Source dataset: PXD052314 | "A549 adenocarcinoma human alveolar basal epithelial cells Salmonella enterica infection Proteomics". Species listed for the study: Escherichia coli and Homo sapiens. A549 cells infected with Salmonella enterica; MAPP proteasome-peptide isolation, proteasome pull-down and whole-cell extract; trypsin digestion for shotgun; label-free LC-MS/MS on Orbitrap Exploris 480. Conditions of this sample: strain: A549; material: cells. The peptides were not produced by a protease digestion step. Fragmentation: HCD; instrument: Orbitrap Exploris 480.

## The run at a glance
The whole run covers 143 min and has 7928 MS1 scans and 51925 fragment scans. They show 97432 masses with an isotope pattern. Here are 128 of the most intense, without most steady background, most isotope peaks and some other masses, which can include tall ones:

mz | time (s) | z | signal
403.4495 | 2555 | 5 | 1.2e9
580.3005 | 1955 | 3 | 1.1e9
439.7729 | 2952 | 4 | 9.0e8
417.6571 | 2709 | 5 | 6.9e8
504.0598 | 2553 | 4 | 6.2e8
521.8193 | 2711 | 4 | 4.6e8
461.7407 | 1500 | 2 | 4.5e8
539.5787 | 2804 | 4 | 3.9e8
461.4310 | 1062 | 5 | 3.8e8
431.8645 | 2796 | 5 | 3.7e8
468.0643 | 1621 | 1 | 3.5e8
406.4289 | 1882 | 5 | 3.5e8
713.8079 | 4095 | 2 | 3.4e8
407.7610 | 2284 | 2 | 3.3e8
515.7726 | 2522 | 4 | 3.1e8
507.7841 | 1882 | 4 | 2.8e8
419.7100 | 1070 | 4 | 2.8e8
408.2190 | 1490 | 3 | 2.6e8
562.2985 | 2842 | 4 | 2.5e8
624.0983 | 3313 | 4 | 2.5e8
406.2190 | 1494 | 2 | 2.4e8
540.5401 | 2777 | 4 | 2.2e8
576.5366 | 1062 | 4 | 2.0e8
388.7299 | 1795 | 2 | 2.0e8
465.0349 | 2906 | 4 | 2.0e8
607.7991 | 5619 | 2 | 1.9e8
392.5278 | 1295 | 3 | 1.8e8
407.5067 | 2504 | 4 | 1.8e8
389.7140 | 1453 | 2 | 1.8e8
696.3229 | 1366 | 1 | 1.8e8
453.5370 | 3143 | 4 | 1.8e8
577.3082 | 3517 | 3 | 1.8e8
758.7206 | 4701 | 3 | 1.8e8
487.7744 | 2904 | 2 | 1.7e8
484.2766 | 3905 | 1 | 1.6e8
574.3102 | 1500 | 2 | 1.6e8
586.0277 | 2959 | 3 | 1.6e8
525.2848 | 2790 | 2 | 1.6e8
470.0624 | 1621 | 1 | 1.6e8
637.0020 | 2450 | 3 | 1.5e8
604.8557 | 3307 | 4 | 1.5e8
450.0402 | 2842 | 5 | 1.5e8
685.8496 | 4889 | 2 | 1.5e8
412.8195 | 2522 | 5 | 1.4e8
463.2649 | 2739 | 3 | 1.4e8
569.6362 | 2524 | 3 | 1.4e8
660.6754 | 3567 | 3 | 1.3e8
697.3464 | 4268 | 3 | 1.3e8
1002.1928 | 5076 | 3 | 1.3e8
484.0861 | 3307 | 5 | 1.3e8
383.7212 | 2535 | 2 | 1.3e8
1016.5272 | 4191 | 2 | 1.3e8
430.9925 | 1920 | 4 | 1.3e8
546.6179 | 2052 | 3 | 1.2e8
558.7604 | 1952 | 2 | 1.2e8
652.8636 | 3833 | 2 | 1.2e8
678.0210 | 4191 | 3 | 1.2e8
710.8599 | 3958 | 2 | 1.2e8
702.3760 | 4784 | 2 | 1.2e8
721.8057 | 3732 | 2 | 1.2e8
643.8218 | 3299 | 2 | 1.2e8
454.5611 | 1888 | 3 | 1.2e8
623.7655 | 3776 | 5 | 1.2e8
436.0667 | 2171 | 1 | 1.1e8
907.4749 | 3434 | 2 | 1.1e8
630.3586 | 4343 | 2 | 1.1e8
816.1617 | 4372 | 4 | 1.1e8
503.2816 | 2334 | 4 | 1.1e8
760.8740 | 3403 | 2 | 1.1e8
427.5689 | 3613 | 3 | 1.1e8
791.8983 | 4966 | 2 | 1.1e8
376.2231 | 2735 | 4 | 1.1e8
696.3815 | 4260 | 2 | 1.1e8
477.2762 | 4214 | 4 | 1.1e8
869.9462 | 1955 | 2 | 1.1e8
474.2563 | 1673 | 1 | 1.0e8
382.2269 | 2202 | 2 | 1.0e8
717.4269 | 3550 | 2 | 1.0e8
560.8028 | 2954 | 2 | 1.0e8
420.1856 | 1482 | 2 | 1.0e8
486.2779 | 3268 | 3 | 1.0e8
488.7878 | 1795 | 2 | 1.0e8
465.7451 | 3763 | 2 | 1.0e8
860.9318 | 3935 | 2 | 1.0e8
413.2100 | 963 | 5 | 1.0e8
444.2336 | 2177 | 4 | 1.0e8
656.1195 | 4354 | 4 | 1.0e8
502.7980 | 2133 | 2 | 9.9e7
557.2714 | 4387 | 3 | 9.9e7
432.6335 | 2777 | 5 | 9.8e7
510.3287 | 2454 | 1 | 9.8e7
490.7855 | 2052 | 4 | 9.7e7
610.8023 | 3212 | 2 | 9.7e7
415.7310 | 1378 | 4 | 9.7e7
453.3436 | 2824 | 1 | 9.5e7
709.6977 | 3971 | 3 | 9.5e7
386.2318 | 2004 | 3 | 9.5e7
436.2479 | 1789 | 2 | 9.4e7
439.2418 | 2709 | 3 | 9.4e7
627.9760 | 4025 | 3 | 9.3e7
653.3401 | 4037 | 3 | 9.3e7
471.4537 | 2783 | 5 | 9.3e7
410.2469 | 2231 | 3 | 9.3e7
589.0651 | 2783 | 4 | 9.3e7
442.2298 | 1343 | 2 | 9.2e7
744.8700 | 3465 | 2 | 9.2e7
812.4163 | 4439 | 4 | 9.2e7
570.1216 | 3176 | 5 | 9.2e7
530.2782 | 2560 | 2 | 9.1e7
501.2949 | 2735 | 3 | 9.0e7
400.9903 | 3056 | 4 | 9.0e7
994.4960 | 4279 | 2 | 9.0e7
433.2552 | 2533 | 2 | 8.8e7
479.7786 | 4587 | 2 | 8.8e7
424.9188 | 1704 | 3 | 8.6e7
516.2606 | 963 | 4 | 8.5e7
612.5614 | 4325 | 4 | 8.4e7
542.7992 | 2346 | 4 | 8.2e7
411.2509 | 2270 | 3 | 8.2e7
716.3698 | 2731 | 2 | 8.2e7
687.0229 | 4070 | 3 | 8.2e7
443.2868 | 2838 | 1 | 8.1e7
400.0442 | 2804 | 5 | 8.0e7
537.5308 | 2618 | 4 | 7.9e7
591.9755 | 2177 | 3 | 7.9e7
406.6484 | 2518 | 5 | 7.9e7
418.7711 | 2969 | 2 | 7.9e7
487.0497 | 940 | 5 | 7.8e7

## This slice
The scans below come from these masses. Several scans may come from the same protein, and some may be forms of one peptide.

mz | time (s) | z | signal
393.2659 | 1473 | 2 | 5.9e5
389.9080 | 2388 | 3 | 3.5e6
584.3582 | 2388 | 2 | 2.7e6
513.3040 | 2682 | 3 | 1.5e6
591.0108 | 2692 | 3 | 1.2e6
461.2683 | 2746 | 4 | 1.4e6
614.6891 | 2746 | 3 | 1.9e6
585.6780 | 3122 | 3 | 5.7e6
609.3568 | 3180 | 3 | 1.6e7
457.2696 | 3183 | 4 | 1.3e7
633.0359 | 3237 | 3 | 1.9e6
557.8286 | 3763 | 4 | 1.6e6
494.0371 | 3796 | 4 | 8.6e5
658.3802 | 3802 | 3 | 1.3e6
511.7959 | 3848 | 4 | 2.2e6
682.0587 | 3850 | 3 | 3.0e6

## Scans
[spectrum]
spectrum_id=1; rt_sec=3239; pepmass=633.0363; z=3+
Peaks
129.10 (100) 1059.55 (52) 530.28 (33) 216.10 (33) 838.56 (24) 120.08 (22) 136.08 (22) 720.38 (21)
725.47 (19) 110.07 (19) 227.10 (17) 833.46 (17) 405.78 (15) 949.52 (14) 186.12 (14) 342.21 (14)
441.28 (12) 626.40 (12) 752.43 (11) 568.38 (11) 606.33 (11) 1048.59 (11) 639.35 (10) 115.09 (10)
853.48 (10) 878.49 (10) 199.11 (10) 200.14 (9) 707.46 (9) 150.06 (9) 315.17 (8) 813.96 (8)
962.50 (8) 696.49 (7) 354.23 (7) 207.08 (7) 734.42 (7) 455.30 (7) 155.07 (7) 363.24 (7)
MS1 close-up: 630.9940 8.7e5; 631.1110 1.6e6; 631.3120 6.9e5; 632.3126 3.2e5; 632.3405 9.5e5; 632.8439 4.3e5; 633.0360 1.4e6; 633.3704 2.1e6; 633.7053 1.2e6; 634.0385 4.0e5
Peptide call: AAKAVGKVIPELNGKLTGM
Posterior probability: 50%
Not ruled out: AAKAVGKVLPELNGKLTGM (prob. 50%)
Protein: Glyceraldehyde-3-phosphate dehydrogenase (GAPDH, P04406) (or a close relative)
Assigned peaks (first sequence):
mz,ion
115.09,a2
150.06,y1
186.12,int(GK)
199.11,int(PE-CO)
200.14,int(AK)
207.08,y2
227.10,int(PE)
342.21,b4
354.23,b8-H2O++
363.24,b8++
441.28,b5
530.28,y10++
606.33,y6
626.40,b7
639.35,int(PELNGK)
707.46,b8-H2O
725.47,b8
813.96,y16++
833.46,y8
838.56,b9
962.50,y9
1059.55,y10

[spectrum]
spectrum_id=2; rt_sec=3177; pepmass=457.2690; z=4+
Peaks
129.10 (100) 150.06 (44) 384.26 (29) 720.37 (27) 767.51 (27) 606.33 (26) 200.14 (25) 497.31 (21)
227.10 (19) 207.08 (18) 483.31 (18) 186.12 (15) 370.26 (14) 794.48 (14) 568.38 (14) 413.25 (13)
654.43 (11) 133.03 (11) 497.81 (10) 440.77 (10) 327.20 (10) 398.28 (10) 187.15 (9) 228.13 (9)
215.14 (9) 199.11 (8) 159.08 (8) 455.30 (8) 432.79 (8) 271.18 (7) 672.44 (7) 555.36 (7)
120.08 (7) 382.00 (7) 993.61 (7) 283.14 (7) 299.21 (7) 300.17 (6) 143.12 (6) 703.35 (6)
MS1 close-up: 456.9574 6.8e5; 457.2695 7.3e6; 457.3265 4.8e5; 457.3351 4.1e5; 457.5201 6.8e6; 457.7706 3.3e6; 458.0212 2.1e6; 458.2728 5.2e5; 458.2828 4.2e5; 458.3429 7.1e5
Peptide call: AKAVGKVIPELNGKLTGM
Posterior probability: 50%
Not ruled out: AKAVGKVLPELNGKLTGM (prob. 50%)
Protein: Glyceraldehyde-3-phosphate dehydrogenase (GAPDH, P04406) (or a close relative)
Assigned peaks (first sequence):
mz,ion
150.06,y1
159.08,int(TG)
186.12,int(GK)
187.15,int(LT-CO)
199.11,int(PE-CO)
200.14,b2
207.08,y2
215.14,int(LT)
227.10,int(PE)
228.13,int(LN)
271.18,b3
299.21,int(KAV)
300.17,int(NGK)
384.26,b8++
398.28,int(GKVI)
413.25,int(LNGK)
432.79,b9++
497.31,b10++
555.36,b6
606.33,y6
654.43,b7
703.35,y7-NH3
720.37,y7
767.51,b8
993.61,b10

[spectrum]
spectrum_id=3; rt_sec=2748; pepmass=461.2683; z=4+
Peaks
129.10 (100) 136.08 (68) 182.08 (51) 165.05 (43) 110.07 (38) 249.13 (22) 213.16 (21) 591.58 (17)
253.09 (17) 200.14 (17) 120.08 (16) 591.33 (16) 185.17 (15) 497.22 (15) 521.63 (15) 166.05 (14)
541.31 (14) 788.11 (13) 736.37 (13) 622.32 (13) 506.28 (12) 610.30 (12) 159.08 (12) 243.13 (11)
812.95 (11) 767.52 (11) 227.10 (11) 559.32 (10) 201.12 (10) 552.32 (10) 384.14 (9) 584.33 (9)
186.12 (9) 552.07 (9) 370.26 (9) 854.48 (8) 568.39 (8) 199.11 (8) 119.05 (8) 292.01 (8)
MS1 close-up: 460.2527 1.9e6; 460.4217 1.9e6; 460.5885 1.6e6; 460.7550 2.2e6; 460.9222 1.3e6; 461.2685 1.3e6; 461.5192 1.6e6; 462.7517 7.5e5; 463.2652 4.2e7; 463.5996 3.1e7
Peptide call: AKAVGKVIPELNGKLTGM(ox)
Posterior probability: 45%
Not ruled out: AKAVGKVLPELNGKLTGM(ox) (prob. 45%)
Protein: Glyceraldehyde-3-phosphate dehydrogenase (GAPDH, P04406) (or a close relative)
Assigned peaks (first sequence):
mz,ion
159.08,y2-CH4SO
166.05,y1
200.14,b2
736.37,y7
767.52,b8

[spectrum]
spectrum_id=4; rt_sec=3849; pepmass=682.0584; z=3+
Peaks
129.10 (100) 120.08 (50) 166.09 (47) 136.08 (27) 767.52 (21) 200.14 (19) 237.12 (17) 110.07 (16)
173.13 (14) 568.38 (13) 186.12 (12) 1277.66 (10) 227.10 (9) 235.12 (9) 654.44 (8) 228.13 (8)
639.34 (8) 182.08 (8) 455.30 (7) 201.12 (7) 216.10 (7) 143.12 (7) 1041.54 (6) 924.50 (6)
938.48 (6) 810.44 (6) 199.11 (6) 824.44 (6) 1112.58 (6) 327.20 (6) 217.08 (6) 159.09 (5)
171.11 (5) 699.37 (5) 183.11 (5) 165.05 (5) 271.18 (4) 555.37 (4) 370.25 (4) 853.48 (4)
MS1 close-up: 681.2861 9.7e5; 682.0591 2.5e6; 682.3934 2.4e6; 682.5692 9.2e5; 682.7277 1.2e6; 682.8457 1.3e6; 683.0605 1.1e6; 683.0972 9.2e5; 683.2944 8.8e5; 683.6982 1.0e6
Peptide call: AKAVGKVIPELNGKLTGMAF
Posterior probability: 45%
Not ruled out: AKAVGKVLPELNGKLTGMAF (prob. 45%)
Protein: Glyceraldehyde-3-phosphate dehydrogenase (GAPDH, P04406) (or a close relative)
Assigned peaks (first sequence):
mz,ion
120.08,imm. F
166.09,y1
183.11,b2-NH3
200.14,b2
228.13,int(AVG)
237.12,y2
271.18,b3
555.37,b6
639.34,y12++
654.44,b7
824.44,y8
938.48,y9
1277.66,y12

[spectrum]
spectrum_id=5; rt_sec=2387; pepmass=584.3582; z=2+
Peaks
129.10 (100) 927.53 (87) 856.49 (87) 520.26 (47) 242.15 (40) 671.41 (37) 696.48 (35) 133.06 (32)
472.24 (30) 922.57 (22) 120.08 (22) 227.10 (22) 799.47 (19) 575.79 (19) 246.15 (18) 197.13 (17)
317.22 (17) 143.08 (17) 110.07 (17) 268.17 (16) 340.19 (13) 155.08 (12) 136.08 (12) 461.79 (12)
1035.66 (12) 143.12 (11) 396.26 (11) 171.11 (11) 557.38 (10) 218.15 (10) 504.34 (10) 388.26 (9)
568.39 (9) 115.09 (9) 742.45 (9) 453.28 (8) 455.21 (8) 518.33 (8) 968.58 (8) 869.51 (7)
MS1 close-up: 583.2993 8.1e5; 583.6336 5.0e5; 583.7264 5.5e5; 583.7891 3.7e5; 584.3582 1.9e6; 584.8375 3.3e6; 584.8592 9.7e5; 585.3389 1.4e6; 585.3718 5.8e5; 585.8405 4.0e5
Peptide call: KAVGKVIPELN
Posterior probability: 50%
Not ruled out: KAVGKVLPELN (prob. 50%)
Protein: Glyceraldehyde-3-phosphate dehydrogenase (GAPDH, P04406) (or a close relative)
Assigned peaks (first sequence):
mz,ion
133.06,y1
246.15,y2
340.19,int(IPE)
388.26,b8-H2O++
453.28,b9-NH3++
455.21,y4-NH3
461.79,b9++
472.24,y4
518.33,b10++
696.48,b7
869.51,y8
922.57,b9
968.58,y9
1035.66,b10

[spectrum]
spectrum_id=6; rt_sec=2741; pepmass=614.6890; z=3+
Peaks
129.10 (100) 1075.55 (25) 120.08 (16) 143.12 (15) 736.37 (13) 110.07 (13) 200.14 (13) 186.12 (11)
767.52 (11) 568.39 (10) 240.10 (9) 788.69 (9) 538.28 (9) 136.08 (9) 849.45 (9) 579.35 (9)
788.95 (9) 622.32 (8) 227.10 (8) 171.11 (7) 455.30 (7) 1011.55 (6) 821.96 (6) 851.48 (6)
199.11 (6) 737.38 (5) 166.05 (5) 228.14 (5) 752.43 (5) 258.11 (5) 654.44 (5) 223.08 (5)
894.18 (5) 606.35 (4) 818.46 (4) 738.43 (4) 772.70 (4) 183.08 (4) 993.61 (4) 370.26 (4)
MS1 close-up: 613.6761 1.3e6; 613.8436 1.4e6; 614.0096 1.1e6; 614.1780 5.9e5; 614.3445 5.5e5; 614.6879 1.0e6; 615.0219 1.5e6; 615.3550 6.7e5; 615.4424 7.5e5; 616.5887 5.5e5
Peptide call: AKAVGKVIPELNGKLTGM(ox)
Posterior probability: 45%
Not ruled out: AKAVGKVLPELNGKLTGM(ox) (prob. 45%)
Protein: Glyceraldehyde-3-phosphate dehydrogenase (GAPDH, P04406) (or a close relative)
Assigned peaks (first sequence):
mz,ion
166.05,y1
200.14,b2
223.08,y2
228.14,int(AVG)
538.28,y10++
622.32,y6
736.37,y7
821.96,y16++
849.45,y8
993.61,b10
1011.55,y10-CH4SO
1075.55,y10

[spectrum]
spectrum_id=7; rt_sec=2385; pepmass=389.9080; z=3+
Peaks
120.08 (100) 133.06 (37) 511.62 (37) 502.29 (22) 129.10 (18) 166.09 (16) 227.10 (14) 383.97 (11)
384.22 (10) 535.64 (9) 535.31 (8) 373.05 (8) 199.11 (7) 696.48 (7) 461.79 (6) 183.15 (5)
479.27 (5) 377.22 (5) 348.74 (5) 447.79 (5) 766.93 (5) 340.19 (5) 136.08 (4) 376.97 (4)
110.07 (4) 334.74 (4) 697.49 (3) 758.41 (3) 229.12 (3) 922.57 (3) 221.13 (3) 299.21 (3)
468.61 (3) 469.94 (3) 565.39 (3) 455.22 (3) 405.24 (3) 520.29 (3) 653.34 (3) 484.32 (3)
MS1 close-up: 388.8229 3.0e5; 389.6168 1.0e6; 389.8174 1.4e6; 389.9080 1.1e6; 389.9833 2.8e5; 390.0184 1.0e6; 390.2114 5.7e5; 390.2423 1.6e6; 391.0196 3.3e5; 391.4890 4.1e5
Peptide call: KAVGKVIPELN
Posterior probability: 50%
Not ruled out: KAVGKVLPELN (prob. 50%)
Protein: Glyceraldehyde-3-phosphate dehydrogenase (GAPDH, P04406) (or a close relative)
Assigned peaks (first sequence):
mz,ion
133.06,y1
229.12,y2-NH3
299.21,b3
348.74,b7++
455.22,y4-NH3
461.79,b9++
484.32,b5
565.39,b6-H2O
696.48,b7
922.57,b9

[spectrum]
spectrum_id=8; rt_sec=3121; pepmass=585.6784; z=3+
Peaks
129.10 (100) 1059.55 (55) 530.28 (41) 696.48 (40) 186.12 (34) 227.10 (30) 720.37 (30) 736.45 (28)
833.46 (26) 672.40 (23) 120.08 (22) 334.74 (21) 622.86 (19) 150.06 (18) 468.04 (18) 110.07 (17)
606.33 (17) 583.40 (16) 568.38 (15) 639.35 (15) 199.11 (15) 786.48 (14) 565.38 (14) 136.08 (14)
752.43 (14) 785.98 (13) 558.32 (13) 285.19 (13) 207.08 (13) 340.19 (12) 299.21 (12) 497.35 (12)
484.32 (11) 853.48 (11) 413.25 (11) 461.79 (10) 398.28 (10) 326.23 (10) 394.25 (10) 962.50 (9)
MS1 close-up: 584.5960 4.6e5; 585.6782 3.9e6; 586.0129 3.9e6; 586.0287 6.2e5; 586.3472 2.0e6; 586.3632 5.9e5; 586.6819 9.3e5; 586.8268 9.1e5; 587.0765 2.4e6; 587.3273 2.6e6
Peptide call: KAVGKVIPELNGKLTGM
Posterior probability: 50%
Not ruled out: KAVGKVLPELNGKLTGM (prob. 50%)
Protein: Glyceraldehyde-3-phosphate dehydrogenase (GAPDH, P04406) (or a close relative)
Assigned peaks (first sequence):
mz,ion
150.06,y1
207.08,y2
285.19,int(VGK)
299.21,b3
340.19,int(IPE)
398.28,int(GKVI)
461.79,b9++
484.32,b5
530.28,y10++
565.38,b6-H2O
583.40,b6
606.33,y6
639.35,int(PELNGK)
696.48,b7
720.37,y7
833.46,y8
962.50,y9
1059.55,y10

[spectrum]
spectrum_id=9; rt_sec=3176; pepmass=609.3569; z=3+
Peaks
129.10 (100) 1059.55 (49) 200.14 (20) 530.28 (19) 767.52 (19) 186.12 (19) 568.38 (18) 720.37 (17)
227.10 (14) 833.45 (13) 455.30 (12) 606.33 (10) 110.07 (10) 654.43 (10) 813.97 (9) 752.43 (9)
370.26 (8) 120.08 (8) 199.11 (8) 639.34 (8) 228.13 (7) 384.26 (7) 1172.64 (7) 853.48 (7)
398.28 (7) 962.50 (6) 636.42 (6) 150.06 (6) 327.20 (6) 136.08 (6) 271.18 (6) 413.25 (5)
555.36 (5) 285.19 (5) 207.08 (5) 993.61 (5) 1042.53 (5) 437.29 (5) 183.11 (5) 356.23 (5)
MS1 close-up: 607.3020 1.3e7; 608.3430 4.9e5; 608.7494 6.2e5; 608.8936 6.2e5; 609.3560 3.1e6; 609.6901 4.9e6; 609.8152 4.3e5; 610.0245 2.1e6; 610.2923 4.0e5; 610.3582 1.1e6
Peptide call: AKAVGKVIPELNGKLTGM
Posterior probability: 50%
Not ruled out: AKAVGKVLPELNGKLTGM (prob. 50%)
Protein: Glyceraldehyde-3-phosphate dehydrogenase (GAPDH, P04406) (or a close relative)
Assigned peaks (first sequence):
mz,ion
150.06,y1
183.11,b2-NH3
186.12,int(GK)
199.11,int(PE-CO)
200.14,b2
207.08,y2
227.10,int(PE)
228.13,int(LN)
271.18,b3
285.19,int(VGK)
356.23,int(KAVG)
384.26,b8++
398.28,int(GKVI)
413.25,int(LNGK)
530.28,y10++
555.36,b6
606.33,y6
636.42,b7-H2O
639.34,int(PELNGK)
654.43,b7
720.37,y7
767.52,b8
813.97,y16++
833.45,y8
962.50,y9
993.61,b10
1042.53,y10-NH3
1059.55,y10
1172.64,y11

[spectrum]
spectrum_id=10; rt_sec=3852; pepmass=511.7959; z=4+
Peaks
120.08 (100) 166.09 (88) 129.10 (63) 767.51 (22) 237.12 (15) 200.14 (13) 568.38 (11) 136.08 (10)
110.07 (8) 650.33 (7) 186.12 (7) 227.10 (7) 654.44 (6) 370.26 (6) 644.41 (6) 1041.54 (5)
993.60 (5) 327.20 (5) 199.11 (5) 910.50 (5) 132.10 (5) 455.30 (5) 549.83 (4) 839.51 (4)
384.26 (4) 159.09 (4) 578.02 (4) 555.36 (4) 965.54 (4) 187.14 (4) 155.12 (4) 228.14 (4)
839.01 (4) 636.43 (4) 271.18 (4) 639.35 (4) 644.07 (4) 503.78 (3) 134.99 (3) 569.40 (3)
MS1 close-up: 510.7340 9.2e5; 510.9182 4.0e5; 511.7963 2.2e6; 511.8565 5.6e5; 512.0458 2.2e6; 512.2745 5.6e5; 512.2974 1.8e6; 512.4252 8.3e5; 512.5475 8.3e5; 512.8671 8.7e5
Peptide call: AKAVGKVIPELNGKLTGMAF
Posterior probability: 45%
Not ruled out: AKAVGKVLPELNGKLTGMAF (prob. 45%)
Protein: Glyceraldehyde-3-phosphate dehydrogenase (GAPDH, P04406) (or a close relative)
Assigned peaks (first sequence):
mz,ion
120.08,imm. F
166.09,y1
186.12,int(GK)
199.11,int(PE-CO)
200.14,b2
227.10,int(PE)
228.14,int(LN)
237.12,y2
271.18,b3
384.26,b8++
555.36,b6
636.43,b7-H2O
639.35,int(PELNGK)
654.44,b7
767.51,b8
839.01,b17++
839.51,b17++ M+1
993.60,b10

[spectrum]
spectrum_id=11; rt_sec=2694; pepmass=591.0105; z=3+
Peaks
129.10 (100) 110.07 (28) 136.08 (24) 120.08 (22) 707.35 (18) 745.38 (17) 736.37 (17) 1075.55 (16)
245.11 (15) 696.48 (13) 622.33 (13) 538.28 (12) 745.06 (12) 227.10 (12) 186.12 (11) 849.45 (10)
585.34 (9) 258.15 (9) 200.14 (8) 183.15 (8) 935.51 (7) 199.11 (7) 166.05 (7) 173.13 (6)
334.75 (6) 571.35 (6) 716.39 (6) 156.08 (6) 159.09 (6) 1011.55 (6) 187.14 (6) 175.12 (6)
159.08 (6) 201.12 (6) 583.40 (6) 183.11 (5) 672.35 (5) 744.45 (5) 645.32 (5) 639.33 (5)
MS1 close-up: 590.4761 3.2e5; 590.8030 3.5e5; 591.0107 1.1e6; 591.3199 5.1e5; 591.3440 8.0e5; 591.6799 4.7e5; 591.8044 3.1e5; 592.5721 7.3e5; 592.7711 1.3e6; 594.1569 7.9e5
Peptide call: KAVGKVIPELNGKLTGM(ox)
Posterior probability: 45%
Not ruled out: KAVGKVLPELNGKLTGM(ox) (prob. 45%)
Protein: Glyceraldehyde-3-phosphate dehydrogenase (GAPDH, P04406) (or a close relative)
Assigned peaks (first sequence):
mz,ion
159.08,y2-CH4SO
166.05,y1
183.11,b2-NH3
200.14,b2
538.28,y10++
583.40,b6
585.34,prec-NH3+++
622.33,y6
696.48,b7
736.37,y7
849.45,y8
1011.55,y10-CH4SO
1075.55,y10

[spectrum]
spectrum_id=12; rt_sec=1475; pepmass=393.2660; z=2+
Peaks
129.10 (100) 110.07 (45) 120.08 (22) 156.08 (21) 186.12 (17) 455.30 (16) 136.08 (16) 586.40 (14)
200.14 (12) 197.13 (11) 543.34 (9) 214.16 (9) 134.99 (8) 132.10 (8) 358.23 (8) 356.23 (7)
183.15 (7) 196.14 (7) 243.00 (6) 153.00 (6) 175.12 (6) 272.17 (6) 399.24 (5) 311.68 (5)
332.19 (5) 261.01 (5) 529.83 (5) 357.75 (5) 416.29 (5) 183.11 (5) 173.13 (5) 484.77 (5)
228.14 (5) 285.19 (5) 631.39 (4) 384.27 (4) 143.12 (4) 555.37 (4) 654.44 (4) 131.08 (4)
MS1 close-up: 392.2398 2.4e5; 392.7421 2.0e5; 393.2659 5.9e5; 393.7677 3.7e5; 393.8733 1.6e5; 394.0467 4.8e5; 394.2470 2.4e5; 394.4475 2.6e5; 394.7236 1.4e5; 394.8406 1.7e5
Peptide call: AKAVGKVI
Posterior probability: 40%
Not ruled out: AKAVGKVL (prob. 40%)
Protein: Glyceraldehyde-3-phosphate dehydrogenase (GAPDH, P04406) (or a close relative)
Assigned peaks (first sequence):
mz,ion
132.10,y1
183.11,b2-NH3
200.14,b2
285.19,y6-NH3++
357.75,y7++
384.27,prec-H2O++
416.29,y4
555.37,b6
586.40,y6
654.44,b7

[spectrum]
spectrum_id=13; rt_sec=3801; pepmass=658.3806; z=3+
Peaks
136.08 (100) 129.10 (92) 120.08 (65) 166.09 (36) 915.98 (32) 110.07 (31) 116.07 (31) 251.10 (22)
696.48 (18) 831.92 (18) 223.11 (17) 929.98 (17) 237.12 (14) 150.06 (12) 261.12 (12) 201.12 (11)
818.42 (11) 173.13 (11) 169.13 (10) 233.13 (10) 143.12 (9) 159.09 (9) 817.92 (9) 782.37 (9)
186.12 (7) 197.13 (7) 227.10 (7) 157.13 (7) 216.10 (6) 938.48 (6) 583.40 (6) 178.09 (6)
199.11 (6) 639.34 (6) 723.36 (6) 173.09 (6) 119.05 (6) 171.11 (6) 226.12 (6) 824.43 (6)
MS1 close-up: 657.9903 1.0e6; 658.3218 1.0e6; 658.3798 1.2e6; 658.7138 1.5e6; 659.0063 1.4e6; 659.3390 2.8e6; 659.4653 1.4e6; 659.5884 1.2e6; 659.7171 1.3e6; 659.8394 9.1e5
Peptide call: KAVGKVIPELNGKLTGMAF
Posterior probability: 45%
Not ruled out: KAVGKVLPELNGKLTGMAF (prob. 45%)
Protein: Glyceraldehyde-3-phosphate dehydrogenase (GAPDH, P04406) (or a close relative)
Assigned peaks (first sequence):
mz,ion
120.08,imm. F
166.09,y1
237.12,y2
583.40,b6
639.34,y12++
696.48,b7
824.43,y8
938.48,y9

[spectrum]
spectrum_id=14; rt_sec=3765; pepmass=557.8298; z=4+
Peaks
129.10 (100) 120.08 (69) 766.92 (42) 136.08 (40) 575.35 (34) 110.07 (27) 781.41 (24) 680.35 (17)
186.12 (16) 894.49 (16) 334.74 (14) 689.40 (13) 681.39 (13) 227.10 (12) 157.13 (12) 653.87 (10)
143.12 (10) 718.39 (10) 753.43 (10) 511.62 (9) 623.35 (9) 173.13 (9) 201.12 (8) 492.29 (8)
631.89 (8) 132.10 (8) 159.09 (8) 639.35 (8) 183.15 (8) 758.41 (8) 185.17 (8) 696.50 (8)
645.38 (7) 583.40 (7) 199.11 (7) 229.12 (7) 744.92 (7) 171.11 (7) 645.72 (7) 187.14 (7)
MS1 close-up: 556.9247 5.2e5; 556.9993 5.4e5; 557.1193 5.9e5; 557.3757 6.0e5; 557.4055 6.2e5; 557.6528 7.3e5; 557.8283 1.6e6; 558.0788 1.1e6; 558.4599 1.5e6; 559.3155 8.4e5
Peptide call: KAVGKVIPELNGKLTGMAFRV
Posterior probability: 45%
Not ruled out: KAVGKVLPELNGKLTGMAFRV (prob. 45%)
Protein: Glyceraldehyde-3-phosphate dehydrogenase (GAPDH, P04406) (or a close relative)
Assigned peaks (first sequence):
mz,ion
120.08,imm. F
492.29,y4
511.62,y14+++
583.40,b6
639.35,int(PELNGK)
653.87,y12++
680.35,y6
718.39,y13++
758.41,y14-NH3++
766.92,y14++
781.41,y7
894.49,y8

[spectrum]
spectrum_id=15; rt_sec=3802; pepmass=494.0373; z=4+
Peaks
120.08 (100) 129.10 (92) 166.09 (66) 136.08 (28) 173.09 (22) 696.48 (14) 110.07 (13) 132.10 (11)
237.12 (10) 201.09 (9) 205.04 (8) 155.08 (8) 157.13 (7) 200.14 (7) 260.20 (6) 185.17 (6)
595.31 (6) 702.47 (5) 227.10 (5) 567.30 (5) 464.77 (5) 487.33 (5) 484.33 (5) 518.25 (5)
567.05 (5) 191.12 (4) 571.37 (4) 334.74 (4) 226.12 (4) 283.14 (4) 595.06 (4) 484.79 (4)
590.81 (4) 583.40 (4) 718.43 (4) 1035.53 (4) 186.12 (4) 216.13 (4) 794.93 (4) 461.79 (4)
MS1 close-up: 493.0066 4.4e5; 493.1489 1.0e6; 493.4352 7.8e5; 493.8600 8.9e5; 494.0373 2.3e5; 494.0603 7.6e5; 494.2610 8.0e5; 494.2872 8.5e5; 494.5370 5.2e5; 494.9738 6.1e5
Peptide call: KAVGKVIPELNGKLTGMAF
Posterior probability: 45%
Not ruled out: KAVGKVLPELNGKLTGMAF (prob. 45%)
Protein: Glyceraldehyde-3-phosphate dehydrogenase (GAPDH, P04406) (or a close relative)
Assigned peaks (first sequence):
mz,ion
120.08,imm. F
166.09,y1
186.12,int(GK)
200.14,b2
227.10,int(PE)
237.12,y2
461.79,b9++
484.33,b5
583.40,b6
590.81,y11++
696.48,b7

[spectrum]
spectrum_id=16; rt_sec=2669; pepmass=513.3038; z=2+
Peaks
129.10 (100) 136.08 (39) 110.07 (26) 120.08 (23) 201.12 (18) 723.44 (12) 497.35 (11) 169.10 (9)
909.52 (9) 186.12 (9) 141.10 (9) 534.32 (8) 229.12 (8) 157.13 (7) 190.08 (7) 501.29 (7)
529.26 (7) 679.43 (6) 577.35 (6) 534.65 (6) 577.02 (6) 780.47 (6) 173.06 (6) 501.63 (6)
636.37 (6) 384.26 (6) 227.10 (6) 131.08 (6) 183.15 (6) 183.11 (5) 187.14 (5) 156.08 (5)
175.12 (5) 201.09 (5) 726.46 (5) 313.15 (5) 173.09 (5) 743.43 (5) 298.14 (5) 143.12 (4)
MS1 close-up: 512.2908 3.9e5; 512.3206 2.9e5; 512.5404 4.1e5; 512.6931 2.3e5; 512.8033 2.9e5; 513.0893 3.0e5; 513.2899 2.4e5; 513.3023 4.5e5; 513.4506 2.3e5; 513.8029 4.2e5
Peptide call: VGKVIPELNG
Posterior probability: 40%
Not ruled out: VGKVLPELNG (prob. 40%)
Protein: Glyceraldehyde-3-phosphate dehydrogenase (GAPDH, P04406) (or a close relative), if the peptide is right
Assigned peaks (first sequence):
mz,ion
129.10,a2
173.06,y2-NH3
190.08,y2
384.26,b4
497.35,b5
529.26,y5
723.44,b7

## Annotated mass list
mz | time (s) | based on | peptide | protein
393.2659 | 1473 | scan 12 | AKAVGKVI (I or L uncertain) | GAPDH (or a close relative)
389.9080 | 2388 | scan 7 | KAVGKVIPELN (I or L uncertain) | GAPDH (or a close relative)
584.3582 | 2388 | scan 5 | KAVGKVIPELN (I or L uncertain) | GAPDH (or a close relative)
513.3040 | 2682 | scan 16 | VGKVIPELNG (only a guess) | GAPDH (or a close relative), if the peptide is right
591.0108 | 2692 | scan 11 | KAVGKVIPELNGKLTGM(ox) (I or L uncertain) | GAPDH (or a close relative)
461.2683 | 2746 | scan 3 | AKAVGKVIPELNGKLTGM(ox) (I or L uncertain) | GAPDH (or a close relative)
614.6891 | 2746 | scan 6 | AKAVGKVIPELNGKLTGM(ox) (I or L uncertain) | GAPDH (or a close relative)
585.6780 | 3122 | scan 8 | KAVGKVIPELNGKLTGM (I or L uncertain) | GAPDH (or a close relative)
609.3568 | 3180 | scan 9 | AKAVGKVIPELNGKLTGM (I or L uncertain) | GAPDH (or a close relative)
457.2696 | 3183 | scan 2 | AKAVGKVIPELNGKLTGM (I or L uncertain) | GAPDH (or a close relative)
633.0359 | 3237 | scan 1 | AAKAVGKVIPELNGKLTGM (I or L uncertain) | GAPDH (or a close relative)
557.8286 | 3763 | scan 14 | KAVGKVIPELNGKLTGMAFRV (I or L uncertain) | GAPDH (or a close relative)
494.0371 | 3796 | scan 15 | KAVGKVIPELNGKLTGMAF (I or L uncertain) | GAPDH (or a close relative)
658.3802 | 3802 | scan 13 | KAVGKVIPELNGKLTGMAF (I or L uncertain) | GAPDH (or a close relative)
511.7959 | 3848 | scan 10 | AKAVGKVIPELNGKLTGMAF (I or L uncertain) | GAPDH (or a close relative)
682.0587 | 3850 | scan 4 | AKAVGKVIPELNGKLTGMAF (I or L uncertain) | GAPDH (or a close relative)

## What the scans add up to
- Scans 1, 2, 3, 4, 5, 6, 7, 8, 9, 10, 11, 12, 13, 14 and 15: 8 peptides of Glyceraldehyde-3-phosphate dehydrogenase (GAPDH, P04406). These scans cover residues 213-235 of its 335 residues. Each could also come from a close relative. Scan 16 may belong here too.